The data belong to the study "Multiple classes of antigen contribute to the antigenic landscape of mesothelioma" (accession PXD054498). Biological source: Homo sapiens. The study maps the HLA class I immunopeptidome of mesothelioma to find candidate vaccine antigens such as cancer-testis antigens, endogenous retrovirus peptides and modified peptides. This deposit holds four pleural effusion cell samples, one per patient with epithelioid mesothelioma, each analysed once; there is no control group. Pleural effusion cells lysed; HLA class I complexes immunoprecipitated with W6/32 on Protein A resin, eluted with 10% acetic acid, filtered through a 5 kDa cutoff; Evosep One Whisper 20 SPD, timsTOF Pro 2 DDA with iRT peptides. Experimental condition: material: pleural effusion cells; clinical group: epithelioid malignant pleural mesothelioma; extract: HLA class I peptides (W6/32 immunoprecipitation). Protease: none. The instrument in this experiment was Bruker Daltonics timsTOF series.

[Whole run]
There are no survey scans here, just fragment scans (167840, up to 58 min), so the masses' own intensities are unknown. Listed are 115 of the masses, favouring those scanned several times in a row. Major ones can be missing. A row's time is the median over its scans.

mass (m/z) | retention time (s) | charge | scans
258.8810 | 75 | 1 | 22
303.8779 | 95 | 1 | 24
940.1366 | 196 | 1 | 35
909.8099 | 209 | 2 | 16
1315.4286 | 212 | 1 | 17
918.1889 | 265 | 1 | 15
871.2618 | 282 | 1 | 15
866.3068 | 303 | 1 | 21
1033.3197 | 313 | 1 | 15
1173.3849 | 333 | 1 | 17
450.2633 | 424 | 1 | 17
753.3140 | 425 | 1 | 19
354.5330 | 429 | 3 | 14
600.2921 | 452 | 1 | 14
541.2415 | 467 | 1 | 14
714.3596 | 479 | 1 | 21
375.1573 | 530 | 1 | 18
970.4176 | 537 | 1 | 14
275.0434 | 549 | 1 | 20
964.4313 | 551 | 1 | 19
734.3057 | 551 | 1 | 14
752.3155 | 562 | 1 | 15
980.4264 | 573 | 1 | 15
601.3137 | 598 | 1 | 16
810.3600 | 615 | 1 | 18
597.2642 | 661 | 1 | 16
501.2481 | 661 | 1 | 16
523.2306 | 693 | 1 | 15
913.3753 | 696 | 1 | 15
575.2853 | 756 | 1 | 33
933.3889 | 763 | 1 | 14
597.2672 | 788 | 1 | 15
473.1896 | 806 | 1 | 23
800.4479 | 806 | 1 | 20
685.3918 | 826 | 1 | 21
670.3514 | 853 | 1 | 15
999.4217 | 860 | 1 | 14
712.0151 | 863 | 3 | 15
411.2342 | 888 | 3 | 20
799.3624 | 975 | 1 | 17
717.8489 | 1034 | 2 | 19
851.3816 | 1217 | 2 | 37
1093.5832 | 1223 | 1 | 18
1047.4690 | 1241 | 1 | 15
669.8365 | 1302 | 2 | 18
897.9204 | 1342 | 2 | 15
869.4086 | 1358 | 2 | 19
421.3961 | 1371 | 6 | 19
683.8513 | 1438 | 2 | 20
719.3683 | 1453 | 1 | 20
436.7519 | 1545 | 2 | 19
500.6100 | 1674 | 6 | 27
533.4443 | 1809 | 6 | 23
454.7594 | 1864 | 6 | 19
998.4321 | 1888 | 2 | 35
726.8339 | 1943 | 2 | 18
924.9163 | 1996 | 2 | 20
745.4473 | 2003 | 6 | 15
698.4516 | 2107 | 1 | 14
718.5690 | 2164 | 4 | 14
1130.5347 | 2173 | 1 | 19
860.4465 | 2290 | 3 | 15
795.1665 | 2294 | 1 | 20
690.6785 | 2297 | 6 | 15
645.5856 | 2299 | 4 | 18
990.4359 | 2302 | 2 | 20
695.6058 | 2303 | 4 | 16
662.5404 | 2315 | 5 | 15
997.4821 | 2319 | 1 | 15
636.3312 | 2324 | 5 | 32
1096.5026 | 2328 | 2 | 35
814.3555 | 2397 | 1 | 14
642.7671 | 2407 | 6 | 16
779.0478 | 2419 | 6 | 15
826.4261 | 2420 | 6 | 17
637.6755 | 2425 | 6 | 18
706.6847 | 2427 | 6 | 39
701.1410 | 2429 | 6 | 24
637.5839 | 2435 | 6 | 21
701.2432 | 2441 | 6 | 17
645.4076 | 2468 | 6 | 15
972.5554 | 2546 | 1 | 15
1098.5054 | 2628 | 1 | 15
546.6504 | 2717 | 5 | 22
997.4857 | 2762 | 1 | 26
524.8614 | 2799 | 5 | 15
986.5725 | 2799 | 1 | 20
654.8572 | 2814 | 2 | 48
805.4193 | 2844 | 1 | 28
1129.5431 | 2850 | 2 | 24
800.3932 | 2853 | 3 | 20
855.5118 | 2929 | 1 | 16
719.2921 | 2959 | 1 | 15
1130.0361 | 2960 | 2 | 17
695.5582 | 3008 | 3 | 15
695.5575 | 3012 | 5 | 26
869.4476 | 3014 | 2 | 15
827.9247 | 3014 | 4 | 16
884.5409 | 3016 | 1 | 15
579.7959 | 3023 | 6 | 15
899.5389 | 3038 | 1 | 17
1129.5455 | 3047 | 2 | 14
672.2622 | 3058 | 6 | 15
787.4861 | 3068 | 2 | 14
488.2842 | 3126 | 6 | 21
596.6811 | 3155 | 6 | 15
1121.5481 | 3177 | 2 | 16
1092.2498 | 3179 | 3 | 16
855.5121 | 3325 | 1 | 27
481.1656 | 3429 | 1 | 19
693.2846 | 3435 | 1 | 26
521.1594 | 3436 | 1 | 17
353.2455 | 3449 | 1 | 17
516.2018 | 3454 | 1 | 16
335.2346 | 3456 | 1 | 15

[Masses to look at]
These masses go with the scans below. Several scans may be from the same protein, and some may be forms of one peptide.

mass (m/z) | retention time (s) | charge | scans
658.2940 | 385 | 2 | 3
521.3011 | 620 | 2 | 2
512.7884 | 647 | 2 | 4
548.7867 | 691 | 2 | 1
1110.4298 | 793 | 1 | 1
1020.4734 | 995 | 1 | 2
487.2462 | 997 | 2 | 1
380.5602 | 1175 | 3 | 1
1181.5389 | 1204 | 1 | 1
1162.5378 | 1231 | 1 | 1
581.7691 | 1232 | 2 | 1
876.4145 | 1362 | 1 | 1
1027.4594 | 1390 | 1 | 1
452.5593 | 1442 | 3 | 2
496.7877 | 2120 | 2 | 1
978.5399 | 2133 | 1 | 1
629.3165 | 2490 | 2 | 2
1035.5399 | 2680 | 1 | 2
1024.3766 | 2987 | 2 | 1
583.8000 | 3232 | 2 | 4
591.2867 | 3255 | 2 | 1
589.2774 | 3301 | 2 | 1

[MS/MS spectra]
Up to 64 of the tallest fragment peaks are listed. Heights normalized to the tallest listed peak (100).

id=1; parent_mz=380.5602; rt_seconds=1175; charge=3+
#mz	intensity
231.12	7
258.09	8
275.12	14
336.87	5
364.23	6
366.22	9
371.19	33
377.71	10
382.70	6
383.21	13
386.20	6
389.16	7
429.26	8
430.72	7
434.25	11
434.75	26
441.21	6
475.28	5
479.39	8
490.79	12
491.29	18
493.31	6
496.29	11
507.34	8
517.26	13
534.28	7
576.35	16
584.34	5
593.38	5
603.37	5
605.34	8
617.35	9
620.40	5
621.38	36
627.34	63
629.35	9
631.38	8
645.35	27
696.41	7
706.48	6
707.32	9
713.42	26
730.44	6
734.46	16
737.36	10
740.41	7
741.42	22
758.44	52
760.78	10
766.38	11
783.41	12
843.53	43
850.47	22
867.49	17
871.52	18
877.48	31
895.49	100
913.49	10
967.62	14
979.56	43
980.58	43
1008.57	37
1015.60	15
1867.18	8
Ion assignments:
  275.12 b2
  389.16 b3
  517.26 b4
  645.35 b5
  895.49 b7
  1008.57 b8
  627.34 b5-18
  382.70 b6-18^2
  877.48 b7-18
  617.35 a5
  867.49 a7
  980.58 a8
  364.23 int HLI
  507.34 int KKHL
Rank 1: HHNKKHLIL (almost certain, 98%)
Source protein: Transmembrane protein C1orf162 (C1orf162, Q8NEQ5)

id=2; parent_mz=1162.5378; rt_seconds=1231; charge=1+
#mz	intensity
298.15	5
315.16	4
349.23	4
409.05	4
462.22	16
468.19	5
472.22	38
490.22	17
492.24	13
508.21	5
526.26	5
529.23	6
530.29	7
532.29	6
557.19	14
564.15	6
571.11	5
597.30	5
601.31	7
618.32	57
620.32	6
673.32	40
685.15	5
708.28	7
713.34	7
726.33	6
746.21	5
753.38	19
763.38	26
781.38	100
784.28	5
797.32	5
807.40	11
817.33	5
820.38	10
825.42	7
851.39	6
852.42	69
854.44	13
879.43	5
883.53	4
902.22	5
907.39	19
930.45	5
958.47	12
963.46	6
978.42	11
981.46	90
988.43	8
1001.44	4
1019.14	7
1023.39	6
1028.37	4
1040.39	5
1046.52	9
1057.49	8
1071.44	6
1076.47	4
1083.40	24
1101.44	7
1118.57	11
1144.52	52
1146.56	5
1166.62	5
Ion assignments:
  673.32 y5
  820.38 y6
  907.39 y7
  490.22 b5
  618.32 b6
  781.38 b7
  852.42 b8
  981.46 b9
  1057.49 y9-18
  472.22 b5-18
  763.38 b7-18
  963.46 b9-18
  753.38 a7
  1144.52 parent-18
  492.24 int KYAE
  526.26 int SFKY
Rank 1: SPASFKYAEY (almost certain, 99%)
Source protein: Importin-5 (IPO5, O00410)

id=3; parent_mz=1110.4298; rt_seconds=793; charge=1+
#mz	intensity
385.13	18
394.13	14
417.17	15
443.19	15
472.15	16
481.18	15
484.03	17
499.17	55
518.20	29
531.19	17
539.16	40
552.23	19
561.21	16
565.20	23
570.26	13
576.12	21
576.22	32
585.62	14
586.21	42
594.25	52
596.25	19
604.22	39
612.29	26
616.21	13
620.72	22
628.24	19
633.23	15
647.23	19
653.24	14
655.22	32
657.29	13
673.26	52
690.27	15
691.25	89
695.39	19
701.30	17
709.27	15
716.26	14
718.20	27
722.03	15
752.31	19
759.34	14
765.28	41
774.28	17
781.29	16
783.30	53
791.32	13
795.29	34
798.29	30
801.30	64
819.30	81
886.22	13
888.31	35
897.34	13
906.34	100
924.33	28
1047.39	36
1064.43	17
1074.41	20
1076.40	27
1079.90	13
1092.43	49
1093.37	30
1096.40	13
Ion assignments:
  594.25 y5
  752.31 y7
  604.22 b7
  691.25 b8
  819.30 b9
  906.34 b10
  576.22 y5-18
  499.17 b6-18
  586.21 b7-18
  673.26 b8-18
  801.30 b9-18
  888.31 b10-18
  791.32 a9
  1092.43 parent-18
  1093.37 parent-17
Rank 1: GEGDSASSQSW (almost certain, 99%)
Source protein: Nuclear exosome regulator NRDE2 (NRDE2, Q9H7Z3)

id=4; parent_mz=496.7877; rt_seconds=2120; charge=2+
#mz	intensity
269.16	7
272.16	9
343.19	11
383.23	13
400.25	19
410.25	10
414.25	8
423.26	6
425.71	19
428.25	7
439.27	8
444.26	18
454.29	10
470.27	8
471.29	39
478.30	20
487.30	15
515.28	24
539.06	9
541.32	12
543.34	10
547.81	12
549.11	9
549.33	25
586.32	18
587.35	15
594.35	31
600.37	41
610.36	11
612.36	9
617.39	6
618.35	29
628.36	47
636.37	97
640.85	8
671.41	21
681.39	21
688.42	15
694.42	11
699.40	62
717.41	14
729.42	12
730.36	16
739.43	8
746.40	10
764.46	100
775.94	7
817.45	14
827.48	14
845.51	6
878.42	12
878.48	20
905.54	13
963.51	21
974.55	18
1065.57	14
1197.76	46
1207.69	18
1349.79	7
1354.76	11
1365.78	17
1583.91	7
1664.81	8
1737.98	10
Ion assignments:
  478.30 y4
  549.33 y5
  636.37 y6
  764.46 y7
  439.27 y8^2
  444.26 b4
  515.28 b5
  628.36 b6
  699.40 b7
  827.48 b8
  414.25 b8^2
  618.35 y6-18
  610.36 b6-18
  681.39 b7-18
  600.37 a6
  671.41 a7
  272.16 int SAL
  343.19 int SALA
  400.25 int LKSA
Rank 1: DLKSALAKF (almost certain, 99%)
Source protein: Nucleotide exchange factor SIL1 (SIL1, Q9H173)

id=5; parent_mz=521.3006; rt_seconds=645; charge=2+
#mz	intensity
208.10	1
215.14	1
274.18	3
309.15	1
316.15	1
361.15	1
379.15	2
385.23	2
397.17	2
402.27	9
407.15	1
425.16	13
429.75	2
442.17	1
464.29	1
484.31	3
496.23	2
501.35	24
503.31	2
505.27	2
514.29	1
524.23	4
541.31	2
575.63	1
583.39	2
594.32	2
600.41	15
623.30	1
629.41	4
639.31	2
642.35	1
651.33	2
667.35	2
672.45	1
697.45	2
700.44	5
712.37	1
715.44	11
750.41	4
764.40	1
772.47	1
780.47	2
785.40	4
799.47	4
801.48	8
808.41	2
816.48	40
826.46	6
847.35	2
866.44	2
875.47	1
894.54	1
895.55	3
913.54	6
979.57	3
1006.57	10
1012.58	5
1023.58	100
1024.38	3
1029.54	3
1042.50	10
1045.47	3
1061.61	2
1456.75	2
Ion assignments:
  274.18 y2
  402.27 y3
  501.35 y4
  600.41 y5
  715.44 y6
  816.48 y7
  913.54 y8
  484.31 y4-17
  583.39 y5-17
  799.47 y7-17
  895.55 y8-18
  208.10 b2-18
  309.15 b3-18
  425.16 b4-17
  524.23 b5-17
  623.30 b6-17
  750.41 b7-18
  316.15 int TDV
Rank 1: QPTDVVKVR (almost certain, 99%)
Source protein: Dicarboxylate carrier SLC25A8 (UCP2, P55851) (or a close relative)

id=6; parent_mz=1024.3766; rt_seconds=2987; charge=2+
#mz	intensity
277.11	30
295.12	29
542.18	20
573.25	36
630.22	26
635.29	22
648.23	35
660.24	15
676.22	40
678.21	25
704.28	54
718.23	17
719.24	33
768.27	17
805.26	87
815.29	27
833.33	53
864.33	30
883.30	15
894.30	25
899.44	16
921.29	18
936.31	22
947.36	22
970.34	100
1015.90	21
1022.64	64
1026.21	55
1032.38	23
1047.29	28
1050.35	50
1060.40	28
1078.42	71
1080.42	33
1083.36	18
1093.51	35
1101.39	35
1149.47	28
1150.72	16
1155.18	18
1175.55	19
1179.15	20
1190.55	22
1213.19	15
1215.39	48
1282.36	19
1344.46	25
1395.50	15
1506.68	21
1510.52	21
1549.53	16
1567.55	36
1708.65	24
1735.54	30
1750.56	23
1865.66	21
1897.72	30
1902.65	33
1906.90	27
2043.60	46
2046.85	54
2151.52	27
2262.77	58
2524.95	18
Ion assignments:
  295.12 y2
  768.27 y6
  883.30 y7
  970.34 y8
  1101.39 y9
  1215.39 y10
  1344.46 y11
  573.25 b5
  704.28 b6
  833.33 b7
  947.36 b8
  1078.42 b9
  1395.50 b12
  1510.52 b13
  1567.55 b14
  277.11 y2-18
  1083.36 y9-18
  815.29 b7-18
  1060.40 b9-18
  1549.53 b14-18
  1865.66 b16-17
Rank 1: LDTQDMENMSDDDGWEF (almost certain, 99%)
Source protein: Importin-5 (IPO5, O00410)

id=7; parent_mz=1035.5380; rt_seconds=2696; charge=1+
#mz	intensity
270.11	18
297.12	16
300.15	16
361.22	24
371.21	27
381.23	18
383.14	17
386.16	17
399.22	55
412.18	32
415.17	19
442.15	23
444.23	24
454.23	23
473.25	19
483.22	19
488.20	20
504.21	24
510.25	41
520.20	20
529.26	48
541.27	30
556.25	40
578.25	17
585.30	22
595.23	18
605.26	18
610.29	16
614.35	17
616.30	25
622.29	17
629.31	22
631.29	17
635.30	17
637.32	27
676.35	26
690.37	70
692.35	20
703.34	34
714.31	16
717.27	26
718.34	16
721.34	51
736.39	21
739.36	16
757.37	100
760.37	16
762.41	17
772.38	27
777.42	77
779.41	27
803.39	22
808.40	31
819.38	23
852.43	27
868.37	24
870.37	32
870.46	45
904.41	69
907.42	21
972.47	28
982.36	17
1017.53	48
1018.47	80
Ion assignments:
  637.32 y6
  736.39 y7
  300.15 b3
  399.22 b4
  757.37 b8
  870.46 b9
  739.36 b8-18
  852.43 b9-18
  1017.53 parent-18
  1018.47 parent-17
Rank 1: EVAVAGTELF (highly likely, 90%)
Source protein: U3 small nucleolar RNA-associated protein 6 homolog (UTP6, Q9NYH9)

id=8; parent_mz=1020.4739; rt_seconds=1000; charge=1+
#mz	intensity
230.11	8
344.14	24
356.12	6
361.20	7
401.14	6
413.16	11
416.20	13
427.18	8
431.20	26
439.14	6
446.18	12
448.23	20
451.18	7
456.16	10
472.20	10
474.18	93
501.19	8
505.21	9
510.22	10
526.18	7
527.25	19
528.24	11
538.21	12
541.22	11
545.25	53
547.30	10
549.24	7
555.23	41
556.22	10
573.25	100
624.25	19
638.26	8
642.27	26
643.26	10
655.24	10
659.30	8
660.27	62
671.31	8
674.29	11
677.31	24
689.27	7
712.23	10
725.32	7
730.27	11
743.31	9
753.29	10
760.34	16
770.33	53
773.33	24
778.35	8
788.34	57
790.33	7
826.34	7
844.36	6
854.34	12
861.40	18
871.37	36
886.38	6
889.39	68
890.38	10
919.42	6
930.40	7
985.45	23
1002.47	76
Ion assignments:
  361.20 y3
  448.23 y4
  547.30 y5
  919.42 y8
  230.11 b2
  474.18 b4
  573.25 b5
  660.27 b6
  788.34 b7
  889.39 b8
  431.20 y4-17
  456.16 b4-18
  555.23 b5-18
  556.22 b5-17
  642.27 b6-18
  643.26 b6-17
  770.33 b7-18
  871.37 b8-18
  446.18 a4
  545.25 a5
  760.34 a7
  1002.47 parent-18
  344.14 int DEV
  416.20 int VSQT
  472.20 int QDEV
  890.38 b8 13C
Rank 1: TQDEVSQTL (almost certain, 99%)
Source protein: Charged multivesicular body protein 7 (CHMP7, Q8WUX9)

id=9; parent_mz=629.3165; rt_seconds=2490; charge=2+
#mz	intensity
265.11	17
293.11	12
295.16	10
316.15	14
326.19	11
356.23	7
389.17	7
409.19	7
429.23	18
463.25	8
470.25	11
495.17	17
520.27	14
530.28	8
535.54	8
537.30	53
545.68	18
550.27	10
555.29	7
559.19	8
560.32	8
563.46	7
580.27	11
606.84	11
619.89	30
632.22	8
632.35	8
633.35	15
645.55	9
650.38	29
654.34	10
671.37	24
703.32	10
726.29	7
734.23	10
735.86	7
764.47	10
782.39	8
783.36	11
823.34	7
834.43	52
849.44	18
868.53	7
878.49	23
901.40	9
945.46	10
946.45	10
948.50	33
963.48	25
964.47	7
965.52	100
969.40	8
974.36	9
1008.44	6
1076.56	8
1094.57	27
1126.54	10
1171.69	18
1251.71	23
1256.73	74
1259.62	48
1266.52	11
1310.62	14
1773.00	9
Ion assignments:
  295.16 y2
  537.30 y4
  650.38 y5
  878.49 y7
  965.52 y8
  1094.57 y9
  293.11 b2
  495.17 b4
  849.44 b7
  963.48 b8
  1126.54 b9
  520.27 y4-17
  633.35 y5-17
  948.50 y8-17
  1076.56 y9-18
  703.32 b6-18
  945.46 b8-18
  946.45 b8-17
  265.11 a2
  316.15 int SDI
  356.23 int LKN
  429.23 int SDIL
  964.47 b8 13C
Rank 1: YESDILKNYL (almost certain, 99%)
Source protein: E3 ubiquitin-protein ligase CHFR (CHFR, Q96EP1)

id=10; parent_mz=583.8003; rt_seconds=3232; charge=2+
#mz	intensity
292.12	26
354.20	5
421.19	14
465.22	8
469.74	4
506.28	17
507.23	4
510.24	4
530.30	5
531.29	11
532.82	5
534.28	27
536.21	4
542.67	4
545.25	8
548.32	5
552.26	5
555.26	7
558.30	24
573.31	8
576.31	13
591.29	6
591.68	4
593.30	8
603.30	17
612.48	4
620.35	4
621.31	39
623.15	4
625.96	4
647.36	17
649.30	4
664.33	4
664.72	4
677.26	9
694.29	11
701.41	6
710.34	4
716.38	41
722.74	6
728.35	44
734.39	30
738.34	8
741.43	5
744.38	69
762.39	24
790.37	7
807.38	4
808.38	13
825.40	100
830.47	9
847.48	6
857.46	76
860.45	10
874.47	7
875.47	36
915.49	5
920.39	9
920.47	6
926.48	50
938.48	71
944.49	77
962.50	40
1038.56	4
Ion assignments:
  292.12 y2
  591.29 y4
  728.35 y5
  825.40 y6
  938.48 y7
  469.74 y7^2
  576.31 b5
  762.39 b6
  875.47 b7
  962.50 b8
  710.34 y5-18
  807.38 y6-18
  920.47 y7-18
  558.30 b5-18
  744.38 b6-18
  857.46 b7-18
  944.49 b8-18
  548.32 a5
  734.39 a6
  847.48 a7
  421.19 int PHW
  534.28 int LPHW
  621.31 int PHWLS
Rank 1: EVLPHWLSW (almost certain, 99%)
Source protein: Importin-5 (IPO5, O00410) (or a close relative)

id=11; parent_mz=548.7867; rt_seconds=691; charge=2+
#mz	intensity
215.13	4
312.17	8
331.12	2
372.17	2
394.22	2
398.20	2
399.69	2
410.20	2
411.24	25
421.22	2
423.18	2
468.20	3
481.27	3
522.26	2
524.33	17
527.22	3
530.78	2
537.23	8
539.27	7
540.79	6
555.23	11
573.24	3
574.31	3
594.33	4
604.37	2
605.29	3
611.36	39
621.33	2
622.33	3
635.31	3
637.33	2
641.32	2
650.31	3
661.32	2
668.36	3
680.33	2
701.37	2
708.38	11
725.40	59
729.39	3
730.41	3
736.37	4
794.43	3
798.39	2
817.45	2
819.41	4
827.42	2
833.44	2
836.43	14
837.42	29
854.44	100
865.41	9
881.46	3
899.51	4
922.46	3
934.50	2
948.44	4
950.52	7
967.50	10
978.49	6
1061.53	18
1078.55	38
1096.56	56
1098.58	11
Ion assignments:
  312.17 y2
  411.24 y3
  524.33 y4
  611.36 y5
  725.40 y6
  854.44 y7
  967.50 y8
  372.17 b3
  573.24 b5
  922.46 b8
  394.22 y3-17
  594.33 y5-17
  708.38 y6-17
  836.43 y7-18
  837.42 y7-17
  950.52 y8-17
  468.20 b4-18
  555.23 b5-18
  215.13 a2
  1096.56 parent
  331.12 int ENS
Rank 1: EIENSIVHR (almost certain, 99%)
Source protein: U3 small nucleolar RNA-associated protein 6 homolog (UTP6, Q9NYH9)

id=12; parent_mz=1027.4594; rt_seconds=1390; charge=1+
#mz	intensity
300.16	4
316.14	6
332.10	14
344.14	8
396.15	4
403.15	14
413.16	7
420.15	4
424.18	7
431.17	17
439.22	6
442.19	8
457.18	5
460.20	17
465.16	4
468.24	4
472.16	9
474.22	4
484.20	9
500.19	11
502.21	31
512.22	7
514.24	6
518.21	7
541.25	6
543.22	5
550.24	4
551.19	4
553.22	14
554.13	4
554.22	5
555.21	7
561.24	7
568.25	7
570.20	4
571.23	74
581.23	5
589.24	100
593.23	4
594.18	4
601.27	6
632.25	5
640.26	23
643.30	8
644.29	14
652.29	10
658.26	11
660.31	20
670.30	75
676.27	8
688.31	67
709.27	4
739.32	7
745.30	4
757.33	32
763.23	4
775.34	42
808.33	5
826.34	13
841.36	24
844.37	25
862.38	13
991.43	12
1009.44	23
Ion assignments:
  439.22 y4
  568.25 y5
  841.36 y8
  460.20 b5
  589.24 b6
  688.31 b7
  775.34 b8
  862.38 b9
  550.24 y5-18
  442.19 b5-18
  571.23 b6-18
  670.30 b7-18
  757.33 b8-18
  844.37 b9-18
  660.31 a7
  1009.44 parent-18
  332.10 int SDE
  344.14 int DEV
  431.17 int SDEV
Rank 1: SVASDEVSSF (almost certain, 99%)
Source protein: E3 ubiquitin-protein ligase CHFR (CHFR, Q96EP1)

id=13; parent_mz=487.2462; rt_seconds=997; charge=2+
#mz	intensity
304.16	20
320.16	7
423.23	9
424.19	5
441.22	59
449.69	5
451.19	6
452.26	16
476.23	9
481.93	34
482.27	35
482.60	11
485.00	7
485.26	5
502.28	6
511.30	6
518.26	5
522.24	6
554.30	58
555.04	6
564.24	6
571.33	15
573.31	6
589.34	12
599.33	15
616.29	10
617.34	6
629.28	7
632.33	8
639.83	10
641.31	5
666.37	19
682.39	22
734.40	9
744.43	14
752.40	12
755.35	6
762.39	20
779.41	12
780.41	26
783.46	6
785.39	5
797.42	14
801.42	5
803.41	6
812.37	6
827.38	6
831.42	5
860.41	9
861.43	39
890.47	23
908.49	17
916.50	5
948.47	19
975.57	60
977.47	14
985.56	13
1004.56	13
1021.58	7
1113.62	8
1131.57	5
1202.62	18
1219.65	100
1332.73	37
Ion assignments: -
Rank 1: none found
Some peaks fit a peptide that may have been co-isolated: EIARFYKLHER, charge 3, m/z 487.93; its peaks: y2 304.16, y3 441.22, y4 554.30, b5 617.34, y5 682.39, b6 780.41, b7 908.49, b8 1021.58, y9 1219.65

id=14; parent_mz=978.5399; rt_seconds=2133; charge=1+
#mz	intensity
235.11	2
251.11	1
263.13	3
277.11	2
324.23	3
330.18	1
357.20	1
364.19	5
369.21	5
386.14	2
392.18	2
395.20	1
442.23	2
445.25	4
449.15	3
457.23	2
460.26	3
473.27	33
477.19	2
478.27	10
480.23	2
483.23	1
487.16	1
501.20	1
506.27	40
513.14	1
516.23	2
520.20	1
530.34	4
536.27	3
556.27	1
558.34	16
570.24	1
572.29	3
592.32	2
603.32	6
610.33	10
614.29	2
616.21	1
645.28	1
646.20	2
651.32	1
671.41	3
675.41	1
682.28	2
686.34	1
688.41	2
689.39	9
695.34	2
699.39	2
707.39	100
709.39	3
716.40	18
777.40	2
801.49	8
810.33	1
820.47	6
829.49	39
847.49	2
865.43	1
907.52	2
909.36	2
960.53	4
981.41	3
Ion assignments:
  263.13 y2
  473.27 y4
  610.33 y5
  707.39 y6
  820.47 y7
  369.21 b4
  506.27 b5
  603.32 b6
  716.40 b7
  829.49 b8
  478.27 a5
  688.41 a7
  801.49 a8
  960.53 parent-18
  235.11 int PH
  324.23 int PLI
  445.25 int IPHP
  558.34 int PHPLI
Rank 1: SAIPHPLIM (almost certain, 99%)
Source protein: COP9 signalosome complex subunit 2 (COPS2, P61201)

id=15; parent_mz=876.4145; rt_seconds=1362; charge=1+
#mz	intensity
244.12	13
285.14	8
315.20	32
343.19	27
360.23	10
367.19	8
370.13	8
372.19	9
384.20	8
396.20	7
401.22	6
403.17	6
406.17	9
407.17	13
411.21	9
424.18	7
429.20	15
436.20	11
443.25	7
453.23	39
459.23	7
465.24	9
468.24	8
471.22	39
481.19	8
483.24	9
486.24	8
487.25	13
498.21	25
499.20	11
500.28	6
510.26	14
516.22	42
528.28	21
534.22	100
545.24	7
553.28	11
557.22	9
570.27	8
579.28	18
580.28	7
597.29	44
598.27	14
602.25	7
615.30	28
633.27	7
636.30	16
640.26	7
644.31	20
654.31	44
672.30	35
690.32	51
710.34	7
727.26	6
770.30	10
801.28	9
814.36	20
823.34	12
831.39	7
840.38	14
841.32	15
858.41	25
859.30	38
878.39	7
Ion assignments:
  406.17 y4
  534.22 y5
  633.27 y6
  690.32 y7
  244.12 b3
  343.19 b4
  528.28 b6
  615.30 b7
  516.22 y5-18
  672.30 y7-18
  453.23 b5-18
  510.26 b6-18
  597.29 b7-18
  598.27 b7-17
  654.31 b8-18
  315.20 a4
  500.28 a6
  858.41 parent-18
  372.19 int VQGS
Rank 1: SVGVQGSGW (highly likely, 95%)
Source protein: Superoxide dismutase [Mn], mitochondrial (SOD2, P04179)

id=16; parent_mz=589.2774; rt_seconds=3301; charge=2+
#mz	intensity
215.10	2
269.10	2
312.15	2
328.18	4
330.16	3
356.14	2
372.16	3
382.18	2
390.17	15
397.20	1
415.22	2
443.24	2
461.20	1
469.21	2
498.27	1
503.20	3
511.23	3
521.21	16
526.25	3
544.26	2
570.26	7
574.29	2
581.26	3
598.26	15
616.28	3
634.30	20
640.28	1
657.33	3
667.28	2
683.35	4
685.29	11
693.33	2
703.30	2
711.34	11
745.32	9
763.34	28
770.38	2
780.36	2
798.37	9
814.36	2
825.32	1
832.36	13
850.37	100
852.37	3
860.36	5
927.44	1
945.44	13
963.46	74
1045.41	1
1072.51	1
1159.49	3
Ion assignments:
  390.17 y3
  521.21 y4
  634.30 y5
  763.34 y6
  382.18 y6^2
  850.37 y7
  963.46 y8
  215.10 b2
  328.18 b3
  415.22 b4
  544.26 b5
  657.33 b6
  372.16 y3-18
  503.20 y4-18
  616.28 y5-18
  745.32 y6-18
  832.36 y7-18
  945.44 y8-18
  397.20 b4-18
  526.25 b5-18
  770.38 b7-18
  269.10 int MH
  312.15 int LSE-18
  330.16 int LSE
  356.14 int MHS
  461.20 int SEIM
  469.21 int IMHS
  511.23 int EIMH
Rank 1: DVLSEIMHSF (almost certain, 99%)
Source protein: Importin-5 (IPO5, O00410)

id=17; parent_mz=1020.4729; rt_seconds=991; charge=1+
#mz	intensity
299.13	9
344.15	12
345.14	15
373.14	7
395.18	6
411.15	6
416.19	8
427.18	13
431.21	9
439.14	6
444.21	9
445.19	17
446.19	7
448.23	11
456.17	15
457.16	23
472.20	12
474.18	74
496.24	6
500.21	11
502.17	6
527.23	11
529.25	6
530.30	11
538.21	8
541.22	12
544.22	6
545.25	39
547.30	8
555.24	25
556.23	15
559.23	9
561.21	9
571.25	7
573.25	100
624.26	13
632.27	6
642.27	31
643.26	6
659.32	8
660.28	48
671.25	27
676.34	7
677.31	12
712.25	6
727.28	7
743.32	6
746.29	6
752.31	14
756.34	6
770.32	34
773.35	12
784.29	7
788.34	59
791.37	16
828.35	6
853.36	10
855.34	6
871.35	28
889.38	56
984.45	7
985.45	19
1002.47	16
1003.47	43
The same precursor as scan 8 and at about the same time. The peaks in common include scan 8's b4, b5, b6, b7, b8 and y5.
Ion assignments:
  547.30 y5
  676.34 y6
  791.37 y7
  345.14 b3
  474.18 b4
  573.25 b5
  660.28 b6
  788.34 b7
  889.38 b8
  431.21 y4-17
  659.32 y6-17
  456.17 b4-18
  555.24 b5-18
  642.27 b6-18
  770.32 b7-18
  446.19 a4
  545.25 a5
  1002.47 parent-18
  344.15 int DEV
  373.14 int QDE
  444.21 int EVSQ
  472.20 int QDEV
  556.23 b5-18 13C
  643.26 b6-18 13C
Rank 1: TQDEVSQTL (almost certain, 99%)
Source protein: Charged multivesicular body protein 7 (CHMP7, Q8WUX9)

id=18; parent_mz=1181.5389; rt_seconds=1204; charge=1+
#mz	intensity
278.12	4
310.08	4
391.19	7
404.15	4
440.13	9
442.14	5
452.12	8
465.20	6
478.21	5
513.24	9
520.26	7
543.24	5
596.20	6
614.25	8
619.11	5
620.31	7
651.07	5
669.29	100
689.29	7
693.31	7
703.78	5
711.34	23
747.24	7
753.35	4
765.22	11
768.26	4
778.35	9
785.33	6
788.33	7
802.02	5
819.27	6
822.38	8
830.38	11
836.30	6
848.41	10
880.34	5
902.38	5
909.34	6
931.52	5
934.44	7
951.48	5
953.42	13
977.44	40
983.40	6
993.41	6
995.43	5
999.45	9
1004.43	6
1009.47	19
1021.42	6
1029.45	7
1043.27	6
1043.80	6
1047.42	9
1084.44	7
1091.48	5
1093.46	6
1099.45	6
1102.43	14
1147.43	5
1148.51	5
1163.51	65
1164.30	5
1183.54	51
Ion assignments:
  669.29 y5
  953.42 y7
  513.24 b4
  711.34 b6
  977.44 b8
  830.38 b7-18
  1163.51 parent-18
  465.20 int PTHE
Rank 1: EVFHPTHEW (almost certain, 99%)
Source protein: Nucleotide exchange factor SIL1 (SIL1, Q9H173)

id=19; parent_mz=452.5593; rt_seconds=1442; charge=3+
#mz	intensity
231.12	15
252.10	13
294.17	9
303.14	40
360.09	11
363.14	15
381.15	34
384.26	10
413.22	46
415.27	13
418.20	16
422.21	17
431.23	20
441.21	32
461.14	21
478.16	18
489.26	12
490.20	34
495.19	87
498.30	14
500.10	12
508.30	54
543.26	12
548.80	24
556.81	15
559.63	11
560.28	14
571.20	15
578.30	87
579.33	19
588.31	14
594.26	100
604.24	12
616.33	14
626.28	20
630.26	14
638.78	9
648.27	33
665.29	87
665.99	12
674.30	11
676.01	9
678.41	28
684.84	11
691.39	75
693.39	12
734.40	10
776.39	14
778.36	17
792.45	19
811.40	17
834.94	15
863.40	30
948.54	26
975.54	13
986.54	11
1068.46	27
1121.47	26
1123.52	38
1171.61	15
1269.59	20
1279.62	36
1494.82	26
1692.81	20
Ion assignments:
  303.14 y2
  431.23 y3
  578.30 y4
  691.39 y5
  975.54 y8
  556.81 y9^2
  381.15 b3
  495.19 b4
  594.26 b5
  665.29 b6
  413.22 y3-18
  363.14 b3-18
  478.16 b4-17
  648.27 b6-17
  422.21 int HNVA
Rank 1: NEHNVALFKHF (almost certain, 99%)
Source protein: Importin-5 (IPO5, O00410)

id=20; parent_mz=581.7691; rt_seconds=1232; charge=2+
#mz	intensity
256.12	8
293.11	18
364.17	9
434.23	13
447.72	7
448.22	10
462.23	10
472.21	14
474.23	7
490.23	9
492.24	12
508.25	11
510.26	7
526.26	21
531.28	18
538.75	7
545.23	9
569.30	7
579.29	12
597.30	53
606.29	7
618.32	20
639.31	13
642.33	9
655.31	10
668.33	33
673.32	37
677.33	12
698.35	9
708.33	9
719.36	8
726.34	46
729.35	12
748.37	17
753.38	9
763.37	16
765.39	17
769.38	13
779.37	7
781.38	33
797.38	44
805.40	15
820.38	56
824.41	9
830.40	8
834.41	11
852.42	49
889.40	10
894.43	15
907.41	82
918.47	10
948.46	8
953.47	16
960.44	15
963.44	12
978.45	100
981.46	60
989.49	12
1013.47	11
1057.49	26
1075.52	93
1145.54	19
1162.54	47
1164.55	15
Same neutral mass as scan 2, at another charge and at about the same time. The peaks in common include that scan's b5, b6, b7, b8, b9, y5, y6 and y7.
Ion assignments:
  545.23 y4
  673.32 y5
  820.38 y6
  907.41 y7
  978.45 y8
  256.12 b3
  490.23 b5
  618.32 b6
  781.38 b7
  852.42 b8
  981.46 b9
  293.11 y2-18
  889.40 y7-18
  960.44 y8-18
  1057.49 y9-18
  472.21 b5-18
  763.37 b7-18
  834.41 b8-18
  963.44 b9-18
  462.23 a5
  953.47 a9
  1162.54 parent
  434.23 int ASFK
  492.24 int KYAE
  510.26 int FKYA
  526.26 int SFKY
  531.28 int PASFK
Rank 1: SPASFKYAEY (almost certain, 99%)
Source protein: Importin-5 (IPO5, O00410)

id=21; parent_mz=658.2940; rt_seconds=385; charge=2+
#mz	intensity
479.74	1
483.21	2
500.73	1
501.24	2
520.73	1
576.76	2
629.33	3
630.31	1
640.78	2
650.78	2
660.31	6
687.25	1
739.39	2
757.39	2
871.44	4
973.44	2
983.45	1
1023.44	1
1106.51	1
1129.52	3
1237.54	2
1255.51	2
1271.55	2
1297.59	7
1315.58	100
Ion assignments:
  501.24 y3
  629.33 y4
  757.39 y5
  871.44 y6
  500.73 y7^2
  1129.52 y8
  687.25 b6
  983.45 y7-17
  1315.58 parent
Rank 1: GEEENQKRYY (highly likely, 90%)
Source protein: ATPase family AAA domain-containing protein 2 (ATAD2, Q6PL18)

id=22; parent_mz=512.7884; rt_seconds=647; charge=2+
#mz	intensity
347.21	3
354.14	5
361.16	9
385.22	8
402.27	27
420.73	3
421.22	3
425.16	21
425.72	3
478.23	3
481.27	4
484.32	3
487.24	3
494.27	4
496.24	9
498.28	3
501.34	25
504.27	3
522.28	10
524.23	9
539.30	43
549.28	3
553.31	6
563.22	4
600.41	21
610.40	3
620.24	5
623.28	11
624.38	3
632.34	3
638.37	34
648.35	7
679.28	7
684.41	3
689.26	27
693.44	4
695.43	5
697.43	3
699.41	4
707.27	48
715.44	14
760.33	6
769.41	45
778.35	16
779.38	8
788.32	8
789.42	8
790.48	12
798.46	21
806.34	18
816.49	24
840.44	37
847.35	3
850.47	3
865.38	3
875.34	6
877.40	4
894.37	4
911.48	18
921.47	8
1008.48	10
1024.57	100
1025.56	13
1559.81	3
Against scan 5, this peptide measures about 17.02 Da lighter. Shared peaks include scan 5's y3, y4, y5, y6 and y7.
Ion assignments:
  402.27 y3
  501.34 y4
  600.41 y5
  715.44 y6
  816.49 y7
  425.16 b4
  524.23 b5
  623.28 b6
  850.47 b8
  425.72 b8^2
  484.32 y4-17
  697.43 y6-18
  798.46 y7-18
  496.24 a5
  504.27 parent-17^2
  1024.57 parent
  1025.56 parent 13C
Rank 1: (pyro)-QPTDVVKVR (almost certain, 99%)
Source protein: Dicarboxylate carrier SLC25A8 (UCP2, P55851) (or a close relative)

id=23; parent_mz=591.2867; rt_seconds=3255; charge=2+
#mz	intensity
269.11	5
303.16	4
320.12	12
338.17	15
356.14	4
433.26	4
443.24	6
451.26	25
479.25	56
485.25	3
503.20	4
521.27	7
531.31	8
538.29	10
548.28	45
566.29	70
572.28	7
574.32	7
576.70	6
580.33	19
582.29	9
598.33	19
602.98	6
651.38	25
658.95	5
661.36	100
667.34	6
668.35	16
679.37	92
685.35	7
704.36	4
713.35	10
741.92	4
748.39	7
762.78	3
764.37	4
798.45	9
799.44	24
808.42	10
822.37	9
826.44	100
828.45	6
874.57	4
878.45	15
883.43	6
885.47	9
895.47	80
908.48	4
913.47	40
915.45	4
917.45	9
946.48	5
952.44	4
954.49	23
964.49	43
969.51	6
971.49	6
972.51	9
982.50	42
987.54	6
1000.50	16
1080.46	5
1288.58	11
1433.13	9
Ion assignments:
  269.11 y2
  356.14 y3
  503.20 y4
  479.25 b4
  566.29 b5
  679.37 b6
  826.44 b7
  913.47 b8
  1000.50 b9
  822.37 y7-18
  548.28 b5-18
  661.36 b6-18
  808.42 b7-18
  895.47 b8-18
  982.50 b9-18
  451.26 a4
  538.29 a5
  651.38 a6
  798.45 a7
  885.47 a8
  972.51 a9
  582.29 parent-18^2
  485.25 int HSIF
Rank 1: DILHSIFSSY (highly likely, 95%)
Source protein: Importin-5 (IPO5, O00410)

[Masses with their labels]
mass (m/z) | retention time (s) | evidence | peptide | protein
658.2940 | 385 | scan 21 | GEEENQKRYY | ATAD2
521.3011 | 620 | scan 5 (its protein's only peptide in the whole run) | QPTDVVKVR | UCP2 (or a close relative) (rests on one peptide)
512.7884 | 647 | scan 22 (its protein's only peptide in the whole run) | (pyro)-QPTDVVKVR | UCP2 (or a close relative) (rests on one peptide)
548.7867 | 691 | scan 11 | EIENSIVHR | UTP6
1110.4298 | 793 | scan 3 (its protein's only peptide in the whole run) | GEGDSASSQSW | NRDE2 (rests on one peptide)
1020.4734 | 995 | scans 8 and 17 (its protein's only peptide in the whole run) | TQDEVSQTL | CHMP7 (rests on one peptide)
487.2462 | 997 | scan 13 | unknown | -
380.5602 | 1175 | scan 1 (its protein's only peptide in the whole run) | HHNKKHLIL | C1orf162 (rests on one peptide)
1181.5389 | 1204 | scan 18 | EVFHPTHEW | SIL1
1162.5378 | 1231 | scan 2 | SPASFKYAEY | IPO5
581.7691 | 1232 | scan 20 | SPASFKYAEY | IPO5
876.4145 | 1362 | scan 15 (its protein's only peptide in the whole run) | SVGVQGSGW | SOD2 (rests on one peptide)
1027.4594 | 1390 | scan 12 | SVASDEVSSF | CHFR
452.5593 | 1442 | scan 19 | NEHNVALFKHF | IPO5
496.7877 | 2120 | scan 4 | DLKSALAKF | SIL1
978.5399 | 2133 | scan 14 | SAIPHPLIM | COPS2
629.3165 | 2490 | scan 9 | YESDILKNYL | CHFR
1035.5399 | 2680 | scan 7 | EVAVAGTELF | UTP6
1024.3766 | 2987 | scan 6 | LDTQDMENMSDDDGWEF | IPO5
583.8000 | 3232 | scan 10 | EVLPHWLSW | IPO5 (or a close relative)
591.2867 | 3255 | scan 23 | DILHSIFSSY | IPO5
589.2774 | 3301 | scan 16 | DVLSEIMHSF | IPO5

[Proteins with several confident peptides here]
- Scans 2, 6, 10, 16, 19, 20 and 23: 6 peptides of Importin-5 (IPO5, O00410). These scans cover residues 204-214, 643-659, 764-773, 844-853, 896-905 and 991-999 of its 1097 residues. 1 of the peptides could also come from a close relative.
- Scans 4 and 18: 2 peptides of Nucleotide exchange factor SIL1 (SIL1, Q9H173). These scans cover residues 68-76 and 130-138 of its 461 residues.
- Scans 7 and 11: 2 peptides of U3 small nucleolar RNA-associated protein 6 homolog (UTP6, Q9NYH9). These scans cover residues 83-91 and 390-399 of its 597 residues.
- Scans 9 and 12: 2 peptides of E3 ubiquitin-protein ligase CHFR (CHFR, Q96EP1). These scans cover residues 221-230 and 555-564 of its 664 residues.